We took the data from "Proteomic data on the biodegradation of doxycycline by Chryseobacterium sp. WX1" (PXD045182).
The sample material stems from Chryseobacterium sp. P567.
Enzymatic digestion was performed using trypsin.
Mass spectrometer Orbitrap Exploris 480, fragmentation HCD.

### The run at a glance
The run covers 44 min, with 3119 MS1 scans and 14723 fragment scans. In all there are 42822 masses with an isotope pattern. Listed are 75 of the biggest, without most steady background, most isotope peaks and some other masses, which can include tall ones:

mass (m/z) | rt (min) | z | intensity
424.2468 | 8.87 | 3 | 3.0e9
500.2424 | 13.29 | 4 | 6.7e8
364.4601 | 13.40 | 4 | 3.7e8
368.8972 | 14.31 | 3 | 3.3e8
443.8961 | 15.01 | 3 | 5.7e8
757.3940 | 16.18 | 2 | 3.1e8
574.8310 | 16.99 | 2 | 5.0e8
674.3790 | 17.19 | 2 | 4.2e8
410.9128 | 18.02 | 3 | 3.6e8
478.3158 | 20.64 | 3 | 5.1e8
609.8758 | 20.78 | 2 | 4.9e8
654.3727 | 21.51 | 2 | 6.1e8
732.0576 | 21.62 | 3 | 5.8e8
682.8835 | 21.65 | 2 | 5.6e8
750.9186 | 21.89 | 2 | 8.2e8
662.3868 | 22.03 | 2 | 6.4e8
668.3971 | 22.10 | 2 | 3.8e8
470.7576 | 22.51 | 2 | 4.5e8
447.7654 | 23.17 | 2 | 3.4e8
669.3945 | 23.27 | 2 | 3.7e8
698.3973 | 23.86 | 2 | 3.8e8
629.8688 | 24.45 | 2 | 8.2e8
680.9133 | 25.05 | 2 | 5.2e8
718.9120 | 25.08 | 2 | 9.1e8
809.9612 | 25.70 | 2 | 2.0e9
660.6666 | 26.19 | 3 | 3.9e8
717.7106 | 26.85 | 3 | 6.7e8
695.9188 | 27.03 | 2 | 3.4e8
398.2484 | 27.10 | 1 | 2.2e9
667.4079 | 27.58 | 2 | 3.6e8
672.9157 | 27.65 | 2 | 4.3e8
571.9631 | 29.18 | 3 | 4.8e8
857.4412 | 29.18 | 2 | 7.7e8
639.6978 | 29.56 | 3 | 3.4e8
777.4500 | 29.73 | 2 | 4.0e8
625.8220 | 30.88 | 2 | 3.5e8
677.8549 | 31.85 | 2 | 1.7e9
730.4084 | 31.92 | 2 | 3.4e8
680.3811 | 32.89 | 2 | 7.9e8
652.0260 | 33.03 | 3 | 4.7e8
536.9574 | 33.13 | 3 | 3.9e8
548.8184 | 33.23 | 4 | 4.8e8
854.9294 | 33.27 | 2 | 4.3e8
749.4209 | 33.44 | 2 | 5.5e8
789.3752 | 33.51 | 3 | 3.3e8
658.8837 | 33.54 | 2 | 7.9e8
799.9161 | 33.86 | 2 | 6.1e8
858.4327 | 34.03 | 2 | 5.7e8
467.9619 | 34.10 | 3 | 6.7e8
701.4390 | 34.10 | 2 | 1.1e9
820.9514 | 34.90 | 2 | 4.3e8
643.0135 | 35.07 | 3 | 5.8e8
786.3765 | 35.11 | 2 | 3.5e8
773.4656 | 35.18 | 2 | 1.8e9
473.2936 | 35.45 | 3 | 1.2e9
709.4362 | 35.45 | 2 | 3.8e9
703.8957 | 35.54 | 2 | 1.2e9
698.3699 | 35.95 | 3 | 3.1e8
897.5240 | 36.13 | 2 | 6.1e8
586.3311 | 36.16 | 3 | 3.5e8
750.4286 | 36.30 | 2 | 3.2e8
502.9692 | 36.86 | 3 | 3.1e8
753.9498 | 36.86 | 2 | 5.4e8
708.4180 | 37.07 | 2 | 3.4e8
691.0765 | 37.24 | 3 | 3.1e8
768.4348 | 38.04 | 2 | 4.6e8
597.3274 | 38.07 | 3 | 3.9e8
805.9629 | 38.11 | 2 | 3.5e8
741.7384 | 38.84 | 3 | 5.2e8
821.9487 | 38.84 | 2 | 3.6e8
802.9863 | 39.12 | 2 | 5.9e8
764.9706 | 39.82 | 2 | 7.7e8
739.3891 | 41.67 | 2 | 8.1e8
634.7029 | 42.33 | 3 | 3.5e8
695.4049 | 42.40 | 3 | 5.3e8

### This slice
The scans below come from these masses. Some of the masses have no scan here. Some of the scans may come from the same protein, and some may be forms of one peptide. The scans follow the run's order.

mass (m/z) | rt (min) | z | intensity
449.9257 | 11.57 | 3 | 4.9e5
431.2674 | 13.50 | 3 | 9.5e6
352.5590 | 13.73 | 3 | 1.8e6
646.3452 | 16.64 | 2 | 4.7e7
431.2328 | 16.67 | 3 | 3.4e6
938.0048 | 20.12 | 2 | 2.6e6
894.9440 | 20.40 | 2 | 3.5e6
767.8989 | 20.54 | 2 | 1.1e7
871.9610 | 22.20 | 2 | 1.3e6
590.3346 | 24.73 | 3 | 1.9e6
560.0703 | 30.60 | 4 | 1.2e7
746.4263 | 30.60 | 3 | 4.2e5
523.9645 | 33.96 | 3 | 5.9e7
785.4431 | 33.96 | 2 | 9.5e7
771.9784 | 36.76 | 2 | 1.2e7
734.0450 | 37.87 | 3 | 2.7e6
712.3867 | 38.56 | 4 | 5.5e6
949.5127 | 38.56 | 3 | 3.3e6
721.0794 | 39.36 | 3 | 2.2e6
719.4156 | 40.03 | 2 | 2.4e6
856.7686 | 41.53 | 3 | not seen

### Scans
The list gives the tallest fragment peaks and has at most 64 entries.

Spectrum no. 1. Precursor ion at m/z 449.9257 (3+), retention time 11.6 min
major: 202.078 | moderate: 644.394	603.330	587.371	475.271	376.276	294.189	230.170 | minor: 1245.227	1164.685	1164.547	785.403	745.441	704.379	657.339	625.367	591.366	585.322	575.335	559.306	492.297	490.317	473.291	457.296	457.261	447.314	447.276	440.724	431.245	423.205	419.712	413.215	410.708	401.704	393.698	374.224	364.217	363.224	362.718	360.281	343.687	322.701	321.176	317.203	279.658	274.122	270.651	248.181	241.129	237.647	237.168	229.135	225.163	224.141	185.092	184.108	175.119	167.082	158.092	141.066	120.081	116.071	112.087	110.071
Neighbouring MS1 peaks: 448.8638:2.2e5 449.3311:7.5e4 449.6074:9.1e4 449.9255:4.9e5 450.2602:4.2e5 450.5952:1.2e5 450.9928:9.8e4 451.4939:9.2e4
Putative peptide: [TMT6plex]-SGTQTGGT[Dehydrated]AK[TMT6plex] (85%); something else (15%)
Protein: Superoxide dismutase family protein (EU348_19070, A0A411DS59, Chryseobacterium indologenes)
Matched peaks: 376.276 y1, 644.394 y5, 475.271 b3, 230.170 cleaved tag, 587.371 y4, 603.330 b4, 294.189 y4 2+, 457.261 b3-H2O, 374.224 b2, 745.441 y6, 447.314 y2, 575.335 a4, 447.276 a3, 317.203 b1, 704.379 b5, 322.701 y5 2+, 364.217 y6-H2O 2+, 585.322 b4-H2O

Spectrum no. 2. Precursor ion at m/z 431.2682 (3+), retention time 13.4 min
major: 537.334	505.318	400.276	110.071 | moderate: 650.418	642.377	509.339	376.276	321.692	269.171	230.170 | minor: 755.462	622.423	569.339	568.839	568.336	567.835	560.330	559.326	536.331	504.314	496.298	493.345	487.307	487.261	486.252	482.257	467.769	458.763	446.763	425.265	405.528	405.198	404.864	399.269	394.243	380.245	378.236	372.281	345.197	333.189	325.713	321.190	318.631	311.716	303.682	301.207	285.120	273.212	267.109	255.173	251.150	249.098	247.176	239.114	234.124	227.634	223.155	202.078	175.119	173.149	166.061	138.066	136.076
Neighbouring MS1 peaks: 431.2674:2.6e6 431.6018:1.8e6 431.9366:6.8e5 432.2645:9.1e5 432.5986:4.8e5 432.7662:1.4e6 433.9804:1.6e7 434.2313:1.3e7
Putative peptide: [TMT6plex]-AVHIHEK[TMT6plex] (99%)
Protein: Superoxide dismutase family protein (EU348_19070, A0A411DS59, Chryseobacterium indologenes)
Matched peaks: 110.071 H immonium, 537.334 b3, 505.318 y2, 400.276 b2, 321.692 y3 2+, 376.276 y1, 642.377 y3, 230.170 cleaved tag, 650.418 b4, 509.339 a3, 269.171 b3 2+, 301.207 b1, 372.281 a2, 267.109 internal-HE, 251.150 internal-HI, 487.307 y2-H2O, 622.423 a4, 273.212 a1, 755.462 y4, 223.155 internal-HI-CO, 458.763 b6 2+, 239.114 internal-HE-CO, 394.243 b5 2+, 378.236 y4 2+, 249.098 internal-HE-H2O, 425.265 parent-H2O 3+, 446.763 y5 2+, 325.713 b4 2+, 496.298 y6 2+

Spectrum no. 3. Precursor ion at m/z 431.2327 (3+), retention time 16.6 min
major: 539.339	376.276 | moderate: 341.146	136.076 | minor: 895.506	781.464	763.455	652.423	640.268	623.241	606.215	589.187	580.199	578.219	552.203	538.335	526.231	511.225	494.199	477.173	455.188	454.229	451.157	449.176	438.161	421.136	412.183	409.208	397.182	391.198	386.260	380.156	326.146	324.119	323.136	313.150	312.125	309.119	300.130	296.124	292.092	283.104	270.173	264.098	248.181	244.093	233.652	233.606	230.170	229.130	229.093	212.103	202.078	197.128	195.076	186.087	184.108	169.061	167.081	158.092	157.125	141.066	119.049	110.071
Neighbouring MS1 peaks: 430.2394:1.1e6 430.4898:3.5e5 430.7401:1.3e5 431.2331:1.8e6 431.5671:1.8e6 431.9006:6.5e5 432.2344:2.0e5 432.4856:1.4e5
Putative peptide: ANNPNEIYK[TMT6plex] (99%)
Protein: TonB family protein (EU348_01930, A0A411DI79, Chryseobacterium indologenes)
Matched peaks: 539.339 y2, 376.276 y1, 136.076 Y immonium, 341.146 internal-PNE, 212.103 internal-NP, 230.170 cleaved tag, 186.087 b2, 640.268 b6, 623.241 b6-NH3, 300.130 b3, 652.423 y3, 169.061 b2-NH3, 455.188 internal-NPNE, 270.173 y2 2+, 244.093 internal-NE, 511.225 b5, 781.464 y4, 494.199 b5-NH3, 283.104 b3-NH3, 326.146 internal-NNP, 184.108 internal-NP-CO, 397.182 b4, 229.093 internal-NN, 763.455 y4-H2O, 380.156 b4-NH3, 323.136 internal-PNE-H2O, 158.092 a2, 895.506 y5, 454.229 internal-PNEI

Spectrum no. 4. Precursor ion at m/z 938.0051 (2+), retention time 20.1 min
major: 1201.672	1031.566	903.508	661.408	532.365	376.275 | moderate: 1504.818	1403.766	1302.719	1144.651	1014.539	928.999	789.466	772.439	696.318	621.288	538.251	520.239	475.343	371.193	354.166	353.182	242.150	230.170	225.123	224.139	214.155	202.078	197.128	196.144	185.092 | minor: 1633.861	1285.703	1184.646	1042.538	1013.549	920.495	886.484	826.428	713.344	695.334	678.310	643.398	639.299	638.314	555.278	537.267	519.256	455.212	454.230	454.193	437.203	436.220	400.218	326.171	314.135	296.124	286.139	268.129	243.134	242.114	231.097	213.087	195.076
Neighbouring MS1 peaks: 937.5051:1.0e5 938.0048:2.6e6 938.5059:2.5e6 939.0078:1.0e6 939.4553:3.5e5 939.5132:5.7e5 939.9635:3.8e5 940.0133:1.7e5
Putative peptide: QLETTTGLQNQEGVK[TMT6plex] (99%)
Protein: TonB family protein (EU348_01930, A0A411DI79, Chryseobacterium indologenes)
Matched peaks: 532.365 y3, 376.275 y1, 903.508 y6, 1031.566 y7, 1201.672 y9, 661.408 y4, 214.155 a2, 1302.719 y10, 789.466 y5, 242.150 b2, 230.170 cleaved tag, 1014.539 y7-NH3, 371.193 b3, 225.123 b2-NH3, 1403.766 y11, 224.139 b2-H2O, 1144.651 y8, 928.999 parent-H2O 2+, 475.343 y2, 1504.818 y12, 353.182 b3-H2O, 354.166 b3-NH3, 772.439 y5-NH3, 1184.646 y9-NH3, 886.484 y6-NH3, 454.230 b4-H2O, 455.212 b4-NH3, 1633.861 y13, 213.087 internal-ET-H2O, 1013.549 y7-H2O, 643.398 y4-H2O, 231.097 internal-ET, 1285.703 y10-NH3, 826.428 b8-H2O, 243.134 internal-LE, 555.278 b5-H2O, 713.344 b7-H2O, 400.218 internal-TGLQ, 268.129 internal-EGV-H2O, 286.139 internal-EGV

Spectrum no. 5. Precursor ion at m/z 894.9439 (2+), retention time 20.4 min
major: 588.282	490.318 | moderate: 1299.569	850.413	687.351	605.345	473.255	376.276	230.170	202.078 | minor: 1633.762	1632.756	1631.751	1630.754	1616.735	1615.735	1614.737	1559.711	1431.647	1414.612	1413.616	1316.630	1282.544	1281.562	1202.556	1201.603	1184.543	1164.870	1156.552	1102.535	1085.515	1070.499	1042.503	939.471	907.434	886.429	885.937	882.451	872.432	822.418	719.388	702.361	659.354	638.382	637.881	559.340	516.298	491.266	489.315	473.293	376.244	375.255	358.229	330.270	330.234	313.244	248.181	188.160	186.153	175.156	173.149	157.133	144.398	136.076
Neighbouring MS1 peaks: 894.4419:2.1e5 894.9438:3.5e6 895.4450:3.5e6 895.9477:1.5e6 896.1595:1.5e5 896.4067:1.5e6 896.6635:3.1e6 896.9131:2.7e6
Putative peptide: [TMT6plex]-QDDVYGYNN[Deamidated]NK[TMT6plex] (99%)
Protein: Uncharacterized protein (EU348_04485, A0A411DJB3, Chryseobacterium indologenes)
Matched peaks: 490.318 y2, 588.282 b3, 230.170 cleaved tag, 1299.569 b9, 473.255 b2, 687.351 b4, 376.276 y1, 605.345 y3, 850.413 b5, 886.429 parent-NH3 2+, 939.471 y6, 907.434 b6, 1201.603 y8, 1102.535 y7, 358.229 b1, 1184.543 b8, 719.388 y4, 1070.499 b7, 885.937 parent-H2O 2+, 330.234 a1, 1431.647 y10, 1042.503 a7, 822.418 a5, 473.293 y2-NH3, 1316.630 y9, 1282.544 b9-NH3, 882.451 y5, 659.354 a4, 1414.612 b10 13C, 1413.616 b10, 702.361 y4-NH3, 136.076 Y immonium, 1156.552 a8, 1281.562 b9-H2O, 1085.515 y7-NH3

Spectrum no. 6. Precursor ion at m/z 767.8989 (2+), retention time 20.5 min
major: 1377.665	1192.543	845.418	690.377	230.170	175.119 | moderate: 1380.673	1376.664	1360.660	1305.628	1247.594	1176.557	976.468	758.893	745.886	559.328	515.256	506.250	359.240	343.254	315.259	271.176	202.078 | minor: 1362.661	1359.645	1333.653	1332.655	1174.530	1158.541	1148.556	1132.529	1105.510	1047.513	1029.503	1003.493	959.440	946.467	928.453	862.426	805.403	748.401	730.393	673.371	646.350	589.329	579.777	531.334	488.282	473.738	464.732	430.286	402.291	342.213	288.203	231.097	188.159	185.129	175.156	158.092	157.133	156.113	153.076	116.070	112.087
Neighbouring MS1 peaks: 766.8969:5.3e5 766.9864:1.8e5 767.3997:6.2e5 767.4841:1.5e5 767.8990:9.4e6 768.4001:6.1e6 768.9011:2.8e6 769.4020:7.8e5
Putative peptide: [TMT6plex]-LSENGDTTEALR (99%)
Protein: NAD(P)/FAD-dependent oxidoreductase (EU348_12960, A0A411DNY6, Chryseobacterium indologenes)
Matched peaks: 230.170 cleaved tag, 690.377 y6, 175.119 y1, 1192.543 y11, 845.418 b6, 343.254 b1, 359.240 y3, 758.893 parent-H2O 2+, 315.259 a1, 1176.557 b9, 1247.594 b10, 976.468 y9, 559.328 b3, 271.176 y2-NH3, 946.467 b7, 430.286 b2, 673.371 b4, 1105.510 y10, 862.426 y8, 158.092 y1-NH3, 1047.513 b8, 1029.503 b8-H2O, 1148.556 a9, 730.393 b5, 342.213 y3-NH3, 531.334 a3, 157.133 internal-AL-CO, 589.329 y5, 288.203 y2, 805.403 y7, 959.440 y9-NH3, 488.282 y4, 402.291 a2, 231.097 internal-TE, 1174.530 y11-H2O, 928.453 b7-H2O, 112.087 R-NH3 immonium, 185.129 internal-AL, 1158.541 b9-H2O

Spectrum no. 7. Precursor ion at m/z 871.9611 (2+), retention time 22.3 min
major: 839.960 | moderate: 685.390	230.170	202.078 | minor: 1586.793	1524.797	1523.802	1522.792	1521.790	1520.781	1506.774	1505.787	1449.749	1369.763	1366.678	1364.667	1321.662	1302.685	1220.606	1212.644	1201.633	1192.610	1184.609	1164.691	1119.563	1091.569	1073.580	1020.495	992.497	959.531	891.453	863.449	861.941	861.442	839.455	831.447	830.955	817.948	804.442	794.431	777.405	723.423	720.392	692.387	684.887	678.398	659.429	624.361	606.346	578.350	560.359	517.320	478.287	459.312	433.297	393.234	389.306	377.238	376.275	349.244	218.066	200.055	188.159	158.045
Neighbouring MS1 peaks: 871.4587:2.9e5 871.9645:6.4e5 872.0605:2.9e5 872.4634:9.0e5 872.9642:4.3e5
Putative peptide: [TMT6plex]-FTQNGNEVTM[Oxidation]K[TMT6plex] (99%)
Protein: Superoxide dismutase family protein (EU348_19070, A0A411DS59, Chryseobacterium indologenes)
Matched peaks: 839.960 parent-CH4SO 2+, 230.170 cleaved tag, 377.238 b1, 1020.495 b7, 560.359 y3-CH4SO, 376.275 y1, 863.449 parent-NH3 2+, 1119.563 b8, 459.312 y2-CH4SO, 349.244 a1, 478.287 b2, 959.531 y7-CH4SO, 1073.580 y8-CH4SO, 720.392 b4, 606.346 b3, 1302.685 y10-CH4SO, 1220.606 b9, 1201.633 y9-CH4SO, 891.453 b6, 992.497 a7, 659.429 y4-CH4SO, 624.361 y3, 1091.569 a8, 777.405 b5, 578.350 a3, 723.423 y4, 1192.610 a9, 1366.678 y10

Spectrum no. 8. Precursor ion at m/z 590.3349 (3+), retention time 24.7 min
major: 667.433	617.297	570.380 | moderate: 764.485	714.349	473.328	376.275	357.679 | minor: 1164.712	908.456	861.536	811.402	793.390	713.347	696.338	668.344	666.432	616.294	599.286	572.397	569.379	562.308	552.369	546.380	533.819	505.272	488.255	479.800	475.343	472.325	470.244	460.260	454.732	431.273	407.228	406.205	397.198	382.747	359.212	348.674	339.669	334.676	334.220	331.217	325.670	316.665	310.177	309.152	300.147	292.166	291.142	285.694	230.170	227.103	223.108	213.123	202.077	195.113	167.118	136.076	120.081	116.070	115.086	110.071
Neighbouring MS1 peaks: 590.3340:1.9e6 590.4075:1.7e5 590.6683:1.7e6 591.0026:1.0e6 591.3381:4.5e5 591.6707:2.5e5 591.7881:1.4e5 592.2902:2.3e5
Putative peptide: [TMT6plex]-EEEPPPPPPPPK[TMT6plex] (99%)
Protein: TonB family protein (EU348_01930, A0A411DI79, Chryseobacterium indologenes)
Matched peaks: 617.297 b3, 667.433 y4, 570.380 y3, 714.349 b4, 376.275 y1, 764.485 y5, 473.328 y2, 599.286 b3-H2O, 382.747 y5 2+, 334.220 y4 2+, 488.255 b2, 230.170 cleaved tag, 285.694 y3 2+, 195.113 internal-PP, 431.273 y6 2+, 861.536 y6, 359.212 b1, 167.118 internal-PP-CO, 696.338 b4-H2O, 811.402 b5, 552.369 y3-H2O, 479.800 y7 2+, 460.260 a2, 908.456 b6, 331.217 a1, 793.390 b5-H2O, 292.166 internal-PPP, 470.244 b2-H2O, 227.103 internal-EP

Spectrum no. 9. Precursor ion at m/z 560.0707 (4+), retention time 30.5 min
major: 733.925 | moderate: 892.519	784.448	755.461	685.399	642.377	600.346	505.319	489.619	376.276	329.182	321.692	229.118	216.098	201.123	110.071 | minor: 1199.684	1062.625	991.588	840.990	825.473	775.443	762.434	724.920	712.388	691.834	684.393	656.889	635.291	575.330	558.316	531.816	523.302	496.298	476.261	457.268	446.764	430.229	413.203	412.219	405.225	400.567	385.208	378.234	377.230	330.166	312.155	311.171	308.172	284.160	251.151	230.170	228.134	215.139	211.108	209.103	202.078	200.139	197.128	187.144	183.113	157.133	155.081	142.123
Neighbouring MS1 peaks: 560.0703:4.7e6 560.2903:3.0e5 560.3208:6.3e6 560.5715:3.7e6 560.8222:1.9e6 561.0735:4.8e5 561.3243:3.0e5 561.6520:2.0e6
Compared with scan 2, the neutral mass is about 945.47 Da heavier. The peaks in common include scan 2's y1, y2, y3, y3 2+, y4, y4 2+, y5 2+ and y6 2+.
Putative peptide: LDITNLTPGIHAVHIHEK[TMT6plex] (95%)
Protein: Superoxide dismutase family protein (EU348_19070, A0A411DS59, Chryseobacterium indologenes)
Matched peaks: 733.925 y11 2+, 642.377 y3, 216.098 internal-TN, 201.123 a2, 600.346 y8 2+, 229.118 b2, 489.619 y11 3+, 892.519 y5, 110.071 H immonium, 505.319 y2, 784.448 y12 2+, 321.692 y3 2+, 376.276 y1, 685.399 y10 2+, 329.182 internal-ITN, 755.461 y4, 476.261 internal-PGIHA, 575.330 internal-PGIHAV, 991.588 y6, 215.139 internal-IT, 200.139 internal-NL-CO, 1062.625 y7, 531.816 y7 2+, 228.134 internal-NL, 187.144 internal-IT-CO, 308.172 internal-GIH, 311.171 internal-ITN-H2O, 312.155 internal-DIT-H2O, 155.081 internal-PG, 405.225 internal-PGIH, 523.302 y12 3+, 230.170 cleaved tag, 400.567 y8 3+, 724.920 y11-H2O 2+, 656.889 y9 2+, 446.764 y5 2+, 209.103 internal-HA, 330.166 internal-DIT, 430.229 internal-TNLT, 496.298 y6 2+, 378.234 y4 2+, 457.268 y10 3+, 1199.684 y8, 775.443 y12-H2O 2+, 840.990 y13 2+, 251.151 internal-IH, 197.128 internal-IT-H2O, 211.108 b2-H2O

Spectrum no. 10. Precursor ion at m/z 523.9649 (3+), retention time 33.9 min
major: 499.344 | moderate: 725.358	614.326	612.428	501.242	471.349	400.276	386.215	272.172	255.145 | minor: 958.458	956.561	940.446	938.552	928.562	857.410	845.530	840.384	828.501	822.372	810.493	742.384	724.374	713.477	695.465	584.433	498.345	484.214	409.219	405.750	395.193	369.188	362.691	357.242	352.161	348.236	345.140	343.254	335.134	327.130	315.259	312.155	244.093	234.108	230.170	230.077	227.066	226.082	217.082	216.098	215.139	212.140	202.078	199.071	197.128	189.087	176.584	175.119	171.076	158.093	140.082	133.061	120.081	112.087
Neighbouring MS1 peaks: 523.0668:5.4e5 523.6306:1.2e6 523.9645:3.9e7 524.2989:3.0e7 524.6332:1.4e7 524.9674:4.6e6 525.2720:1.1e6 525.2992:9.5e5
Putative peptide: [TMT6plex]-LGVITN[Deamidated]QIDNPR (99%)
Protein: Uncharacterized protein (EU348_04485, A0A411DJB3, Chryseobacterium indologenes)
Matched peaks: 499.344 b3, 612.428 b4, 501.242 y4, 386.215 y3, 400.276 b2, 614.326 y5, 471.349 a3, 272.172 y2, 725.358 y6-NH3, 255.145 y2-NH3, 742.384 y6, 828.501 b6, 857.410 y7, 175.119 y1, 217.082 internal-TN[Deamidated], 713.477 b5, 958.458 y8, 369.188 y3-NH3, 244.093 internal-N[Deamidated]Q, 584.433 a4, 343.254 b1, 230.170 cleaved tag, 362.691 y6-H2O 2+, 956.561 b7, 197.128 internal-IT-H2O, 695.465 b5-H2O, 199.071 internal-TN[Deamidated]-H2O, 345.140 internal-TN[Deamidated]Q, 189.087 internal-TN[Deamidated]-CO, 315.259 a1, 840.384 y7-NH3, 158.093 y1-NH3, 215.139 internal-IT, 484.214 y4-NH3, 112.087 R-NH3 immonium, 940.446 y8-H2O, 327.130 internal-DNP, 724.374 y6-H2O, 928.562 a7, 810.493 b6-H2O, 216.098 internal-N[Deamidated]Q-CO, 230.077 internal-DN, 938.552 b7-H2O

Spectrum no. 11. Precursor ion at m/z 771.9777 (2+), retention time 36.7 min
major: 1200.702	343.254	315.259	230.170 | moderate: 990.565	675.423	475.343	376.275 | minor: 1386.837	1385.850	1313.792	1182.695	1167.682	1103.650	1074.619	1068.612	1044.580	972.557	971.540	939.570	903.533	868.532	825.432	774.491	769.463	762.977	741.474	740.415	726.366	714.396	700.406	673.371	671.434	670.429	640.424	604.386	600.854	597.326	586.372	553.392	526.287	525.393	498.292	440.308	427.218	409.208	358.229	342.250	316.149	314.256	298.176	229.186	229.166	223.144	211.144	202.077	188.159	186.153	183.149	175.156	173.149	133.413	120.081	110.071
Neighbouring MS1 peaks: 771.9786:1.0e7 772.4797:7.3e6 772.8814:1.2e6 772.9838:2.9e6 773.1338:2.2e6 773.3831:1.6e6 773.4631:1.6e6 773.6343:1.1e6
Putative peptide: [TMT6plex]-IPLSQ[Deamidated]VAEVK[TMT6plex] (99%)
Protein: Efflux RND transporter permease subunit (EU348_05800, A0A411DK41, Chryseobacterium indologenes)
Matched peaks: 1200.702 y9, 230.170 cleaved tag, 343.254 b1, 315.259 a1, 376.275 y1, 675.423 y4, 475.343 y2, 990.565 y7, 604.386 y3, 774.491 y5, 1068.612 b8, 427.218 internal-PLSQ[Deamidated], 769.463 b5, 903.533 y6, 183.149 internal-PL-CO, 868.532 b6, 1182.695 y9-H2O, 1167.682 b9, 1103.650 y8, 526.287 internal-PLSQ[Deamidated]V, 600.854 y9 2+, 211.144 internal-PL, 939.570 b7, 553.392 b3, 298.176 internal-PLS, 597.326 internal-PLSQ[Deamidated]VA, 762.977 parent-H2O 2+, 640.424 b4, 440.308 b2, 525.393 a3, 741.474 a5, 316.149 internal-SQ[Deamidated]V, 972.557 y7-H2O, 586.372 y3-H2O

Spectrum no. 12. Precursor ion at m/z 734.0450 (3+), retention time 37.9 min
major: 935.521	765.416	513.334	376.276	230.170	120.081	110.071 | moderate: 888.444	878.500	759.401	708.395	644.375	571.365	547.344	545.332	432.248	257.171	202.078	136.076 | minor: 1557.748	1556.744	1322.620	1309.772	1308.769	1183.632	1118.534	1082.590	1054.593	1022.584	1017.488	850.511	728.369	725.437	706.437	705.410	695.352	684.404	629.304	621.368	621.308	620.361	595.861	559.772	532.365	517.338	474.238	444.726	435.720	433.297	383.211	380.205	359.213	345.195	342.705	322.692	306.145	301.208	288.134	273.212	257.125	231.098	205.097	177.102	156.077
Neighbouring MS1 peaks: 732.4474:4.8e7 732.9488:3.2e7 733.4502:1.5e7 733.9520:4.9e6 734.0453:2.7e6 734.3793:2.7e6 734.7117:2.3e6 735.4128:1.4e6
Putative peptide: [TMT6plex]-AMLYGIGFTEEDMHK[TMT6plex] (99%)
Protein: Dihydroxy-acid dehydratase (ilvD, A0A411DQG8, Chryseobacterium indologenes)
Matched peaks: 765.416 b5, 376.276 y1, 120.081 F immonium, 230.170 cleaved tag, 513.334 y2, 110.071 H immonium, 935.521 b7, 545.332 b3, 257.171 y2 2+, 878.500 b6, 644.375 y3, 708.395 b4, 432.248 b2, 136.076 Y immonium, 759.401 y4, 888.444 y5, 1017.488 y6, 1118.534 y7, 301.208 b1, 850.511 a6, 322.692 y3 2+, 231.098 internal-TE, 1082.590 b8, 288.134 internal-GFT-H2O, 177.102 internal-GF-CO, 1322.620 y9, 1557.748 b12 13C, 273.212 a1, 559.772 y7 2+, 1054.593 a8, 306.145 internal-GFT, 444.726 y5 2+, 1556.744 b12, 517.338 a3, 435.720 y5-H2O 2+, 380.205 y4 2+, 728.369 parent-NH3 3+, 1183.632 b9, 205.097 internal-GF

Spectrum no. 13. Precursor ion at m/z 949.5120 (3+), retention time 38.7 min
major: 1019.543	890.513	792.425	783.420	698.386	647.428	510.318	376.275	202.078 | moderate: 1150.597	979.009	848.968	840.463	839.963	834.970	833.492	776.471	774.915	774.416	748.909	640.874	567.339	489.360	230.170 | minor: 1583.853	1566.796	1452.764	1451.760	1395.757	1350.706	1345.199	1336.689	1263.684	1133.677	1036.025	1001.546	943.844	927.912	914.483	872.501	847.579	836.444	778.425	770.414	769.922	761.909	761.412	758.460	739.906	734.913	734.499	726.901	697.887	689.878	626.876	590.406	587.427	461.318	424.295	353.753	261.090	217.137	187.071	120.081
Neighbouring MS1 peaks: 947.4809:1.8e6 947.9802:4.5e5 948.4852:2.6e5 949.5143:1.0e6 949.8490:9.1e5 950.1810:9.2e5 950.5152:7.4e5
Putative peptide: [TMT6plex]-K[TMT6plex]FLGDNFDTSLMEGGEGTLK[TMT6plex] (99%)
Protein: TonB family protein (EU348_01930, A0A411DI79, Chryseobacterium indologenes)
Matched peaks: 698.386 b8 2+, 890.513 y7, 783.420 b10-H2O 2+, 792.425 b10 2+, 510.318 b5 2+, 376.275 y1, 647.428 y4, 748.909 b9 2+, 230.170 cleaved tag, 1150.597 y9, 840.463 b11-NH3 2+, 839.963 b11-H2O 2+, 833.492 y6, 489.360 y2, 848.968 b11 2+, 567.339 b6 2+, 979.009 b13 2+, 776.471 y5, 640.874 b7 2+, 590.406 y3, 587.427 b1, 739.906 b9-H2O 2+, 914.483 b12 2+, 1001.546 y8-H2O, 1395.757 b8, 1263.684 y10, 424.295 b3 2+, 943.844 parent-NH3 3+, 1452.764 y12 13C, 1350.706 y11, 1451.760 y12, 120.081 F immonium, 689.878 b8-NH3 2+, 1566.796 y13, 872.501 y7-H2O, 847.579 b3, 758.460 y5-H2O, 1036.025 b15 2+, 261.090 internal-ME, 1133.677 b6, 734.499 b2, 1583.853 b10, 187.071 internal-EG

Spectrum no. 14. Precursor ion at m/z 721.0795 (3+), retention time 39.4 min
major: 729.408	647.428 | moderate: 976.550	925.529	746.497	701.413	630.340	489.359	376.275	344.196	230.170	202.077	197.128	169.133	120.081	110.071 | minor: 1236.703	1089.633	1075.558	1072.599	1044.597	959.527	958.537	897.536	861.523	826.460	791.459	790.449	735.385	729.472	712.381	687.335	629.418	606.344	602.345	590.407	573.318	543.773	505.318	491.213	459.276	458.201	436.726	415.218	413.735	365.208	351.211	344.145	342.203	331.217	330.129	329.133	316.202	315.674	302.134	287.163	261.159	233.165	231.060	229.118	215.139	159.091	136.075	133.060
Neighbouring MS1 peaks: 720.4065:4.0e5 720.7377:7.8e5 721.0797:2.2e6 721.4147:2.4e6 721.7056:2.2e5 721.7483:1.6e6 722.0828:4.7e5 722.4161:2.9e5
Putative peptide: [TMT6plex]-TQNGVPVFLN[Deamidated]DVGTLK[TMT6plex] (99%)
Protein: Efflux RND transporter permease subunit (EU348_05800, A0A411DK41, Chryseobacterium indologenes)
Matched peaks: 729.408 b5, 647.428 y4, 630.340 b4, 120.081 F immonium, 376.275 y1, 701.413 a5, 925.529 b7, 197.128 internal-VP, 976.550 y7, 169.133 internal-VP-CO, 344.196 internal-PVF, 230.170 cleaved tag, 746.497 y5, 489.359 y2, 1072.599 b8, 590.407 y3, 233.165 internal-FL-CO, 861.523 y6, 1089.633 y8, 573.318 b3, 344.145 internal-LN[Deamidated]D, 958.537 y7-H2O, 897.536 a7, 629.418 y4-H2O, 459.276 b2, 959.527 y7-NH3, 231.060 internal-N[Deamidated]D, 687.335 internal-PVFLN[Deamidated]D, 261.159 internal-FL, 826.460 b6, 602.345 a4, 331.217 b1, 491.213 internal-FLN[Deamidated]D, 1236.703 y9, 1044.597 a8, 229.118 internal-LN[Deamidated], 330.129 internal-N[Deamidated]DV, 729.472 y5-NH3, 712.381 b5-NH3, 215.139 internal-TL

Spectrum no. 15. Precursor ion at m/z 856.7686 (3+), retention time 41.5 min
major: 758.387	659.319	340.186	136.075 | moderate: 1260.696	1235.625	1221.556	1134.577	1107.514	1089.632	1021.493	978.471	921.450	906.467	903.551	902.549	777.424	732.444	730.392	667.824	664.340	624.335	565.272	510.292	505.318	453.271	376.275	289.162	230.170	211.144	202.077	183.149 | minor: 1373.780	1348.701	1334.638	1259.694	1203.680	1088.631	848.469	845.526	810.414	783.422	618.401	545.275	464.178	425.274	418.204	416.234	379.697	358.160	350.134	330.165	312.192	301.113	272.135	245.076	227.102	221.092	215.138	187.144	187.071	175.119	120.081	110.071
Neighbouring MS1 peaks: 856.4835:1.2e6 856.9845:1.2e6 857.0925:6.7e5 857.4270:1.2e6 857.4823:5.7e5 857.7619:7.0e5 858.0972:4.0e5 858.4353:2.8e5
Putative peptide: [TMT6plex]-ADENVYGQNLTLDEIVFENR (90%)
Protein: TonB family protein (EU348_01930, A0A411DI79, Chryseobacterium indologenes)
Matched peaks: 758.387 b5, 136.075 Y immonium, 659.319 b4, 921.450 b6, 1021.493 y8, 1235.625 y10, 565.272 y4, 664.340 y5, 1134.577 y9, 906.467 y7, 730.392 a5, 230.170 cleaved tag, 978.471 b7, 289.162 y2, 777.424 y6, 175.119 y1, 418.204 y3, 187.144 internal-LT-CO, 120.081 F immonium, 545.275 b3, 416.234 b2, 215.138 internal-LT, 272.135 y2-NH3, 330.165 internal-TLD, 358.160 internal-LDE, 245.076 internal-DE, 221.092 internal-YG, 1348.701 y11

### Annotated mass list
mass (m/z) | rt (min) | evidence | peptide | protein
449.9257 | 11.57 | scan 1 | [TMT6plex]-SGTQTGGT[Dehydrated]AK[TMT6plex] | Superoxide dismutase family protein (A0A411DS59)
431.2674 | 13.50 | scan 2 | [TMT6plex]-AVHIHEK[TMT6plex] | Superoxide dismutase family protein (A0A411DS59)
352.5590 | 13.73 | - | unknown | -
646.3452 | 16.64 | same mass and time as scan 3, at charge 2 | ANNPNEIYK[TMT6plex] | TonB family protein (A0A411DI79)
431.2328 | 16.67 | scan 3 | ANNPNEIYK[TMT6plex] | TonB family protein (A0A411DI79)
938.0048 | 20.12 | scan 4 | QLETTTGLQNQEGVK[TMT6plex] | TonB family protein (A0A411DI79)
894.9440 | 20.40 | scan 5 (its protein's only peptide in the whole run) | [TMT6plex]-QDDVYGYNN[Deamidated]NK[TMT6plex] | Uncharacterized protein (A0A411DJB3) (rests on one peptide)
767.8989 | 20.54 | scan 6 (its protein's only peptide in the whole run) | [TMT6plex]-LSENGDTTEALR | NAD(P)/FAD-dependent oxidoreductase (A0A411DNY6) (rests on one peptide)
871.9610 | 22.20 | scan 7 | [TMT6plex]-FTQNGNEVTM[Oxidation]K[TMT6plex] | Superoxide dismutase family protein (A0A411DS59)
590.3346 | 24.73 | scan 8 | [TMT6plex]-EEEPPPPPPPPK[TMT6plex] | TonB family protein (A0A411DI79)
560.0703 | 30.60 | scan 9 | LDITNLTPGIHAVHIHEK[TMT6plex] | Superoxide dismutase family protein (A0A411DS59)
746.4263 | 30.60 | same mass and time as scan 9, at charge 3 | LDITNLTPGIHAVHIHEK[TMT6plex] | Superoxide dismutase family protein (A0A411DS59)
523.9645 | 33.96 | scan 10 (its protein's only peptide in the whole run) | [TMT6plex]-LGVITN[Deamidated]QIDNPR | Uncharacterized protein (A0A411DJB3) (rests on one peptide)
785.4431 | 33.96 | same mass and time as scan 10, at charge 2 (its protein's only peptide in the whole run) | [TMT6plex]-LGVITN[Deamidated]QIDNPR | Uncharacterized protein (A0A411DJB3) (rests on one peptide)
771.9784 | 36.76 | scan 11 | [TMT6plex]-IPLSQ[Deamidated]VAEVK[TMT6plex] | Efflux RND transporter permease subunit (A0A411DK41)
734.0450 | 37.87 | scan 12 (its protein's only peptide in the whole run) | [TMT6plex]-AMLYGIGFTEEDMHK[TMT6plex] | ilvD (rests on one peptide)
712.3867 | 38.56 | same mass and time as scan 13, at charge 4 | [TMT6plex]-K[TMT6plex]FLGDNFDTSLMEGGEGTLK[TMT6plex] | TonB family protein (A0A411DI79)
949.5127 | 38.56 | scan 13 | [TMT6plex]-K[TMT6plex]FLGDNFDTSLMEGGEGTLK[TMT6plex] | TonB family protein (A0A411DI79)
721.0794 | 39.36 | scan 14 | [TMT6plex]-TQNGVPVFLN[Deamidated]DVGTLK[TMT6plex] | Efflux RND transporter permease subunit (A0A411DK41)
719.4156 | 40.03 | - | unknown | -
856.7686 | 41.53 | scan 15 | [TMT6plex]-ADENVYGQNLTLDEIVFENR | TonB family protein (A0A411DI79)

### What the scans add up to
- Scans 1, 2, 7 and 9: 4 peptides of Superoxide dismutase family protein (EU348_19070, A0A411DS59, Chryseobacterium indologenes). These scans cover residues 31-69 of its 167 residues.
- Scans 3, 4, 8, 13 and 15: 5 peptides of TonB family protein (EU348_01930, A0A411DI79, Chryseobacterium indologenes). These scans cover residues 2-21, 92-103, 134-148, 172-180 and 197-216 of its 280 residues.
- Scans 5 and 10: 2 peptides of Uncharacterized protein (EU348_04485, A0A411DJB3, Chryseobacterium indologenes). These scans cover residues 66-76 and 114-125 of its 352 residues.
- Scans 11 and 14: 2 peptides of Efflux RND transporter permease subunit (EU348_05800, A0A411DK41, Chryseobacterium indologenes). These scans cover residues 245-260 and 785-794 of its 1031 residues.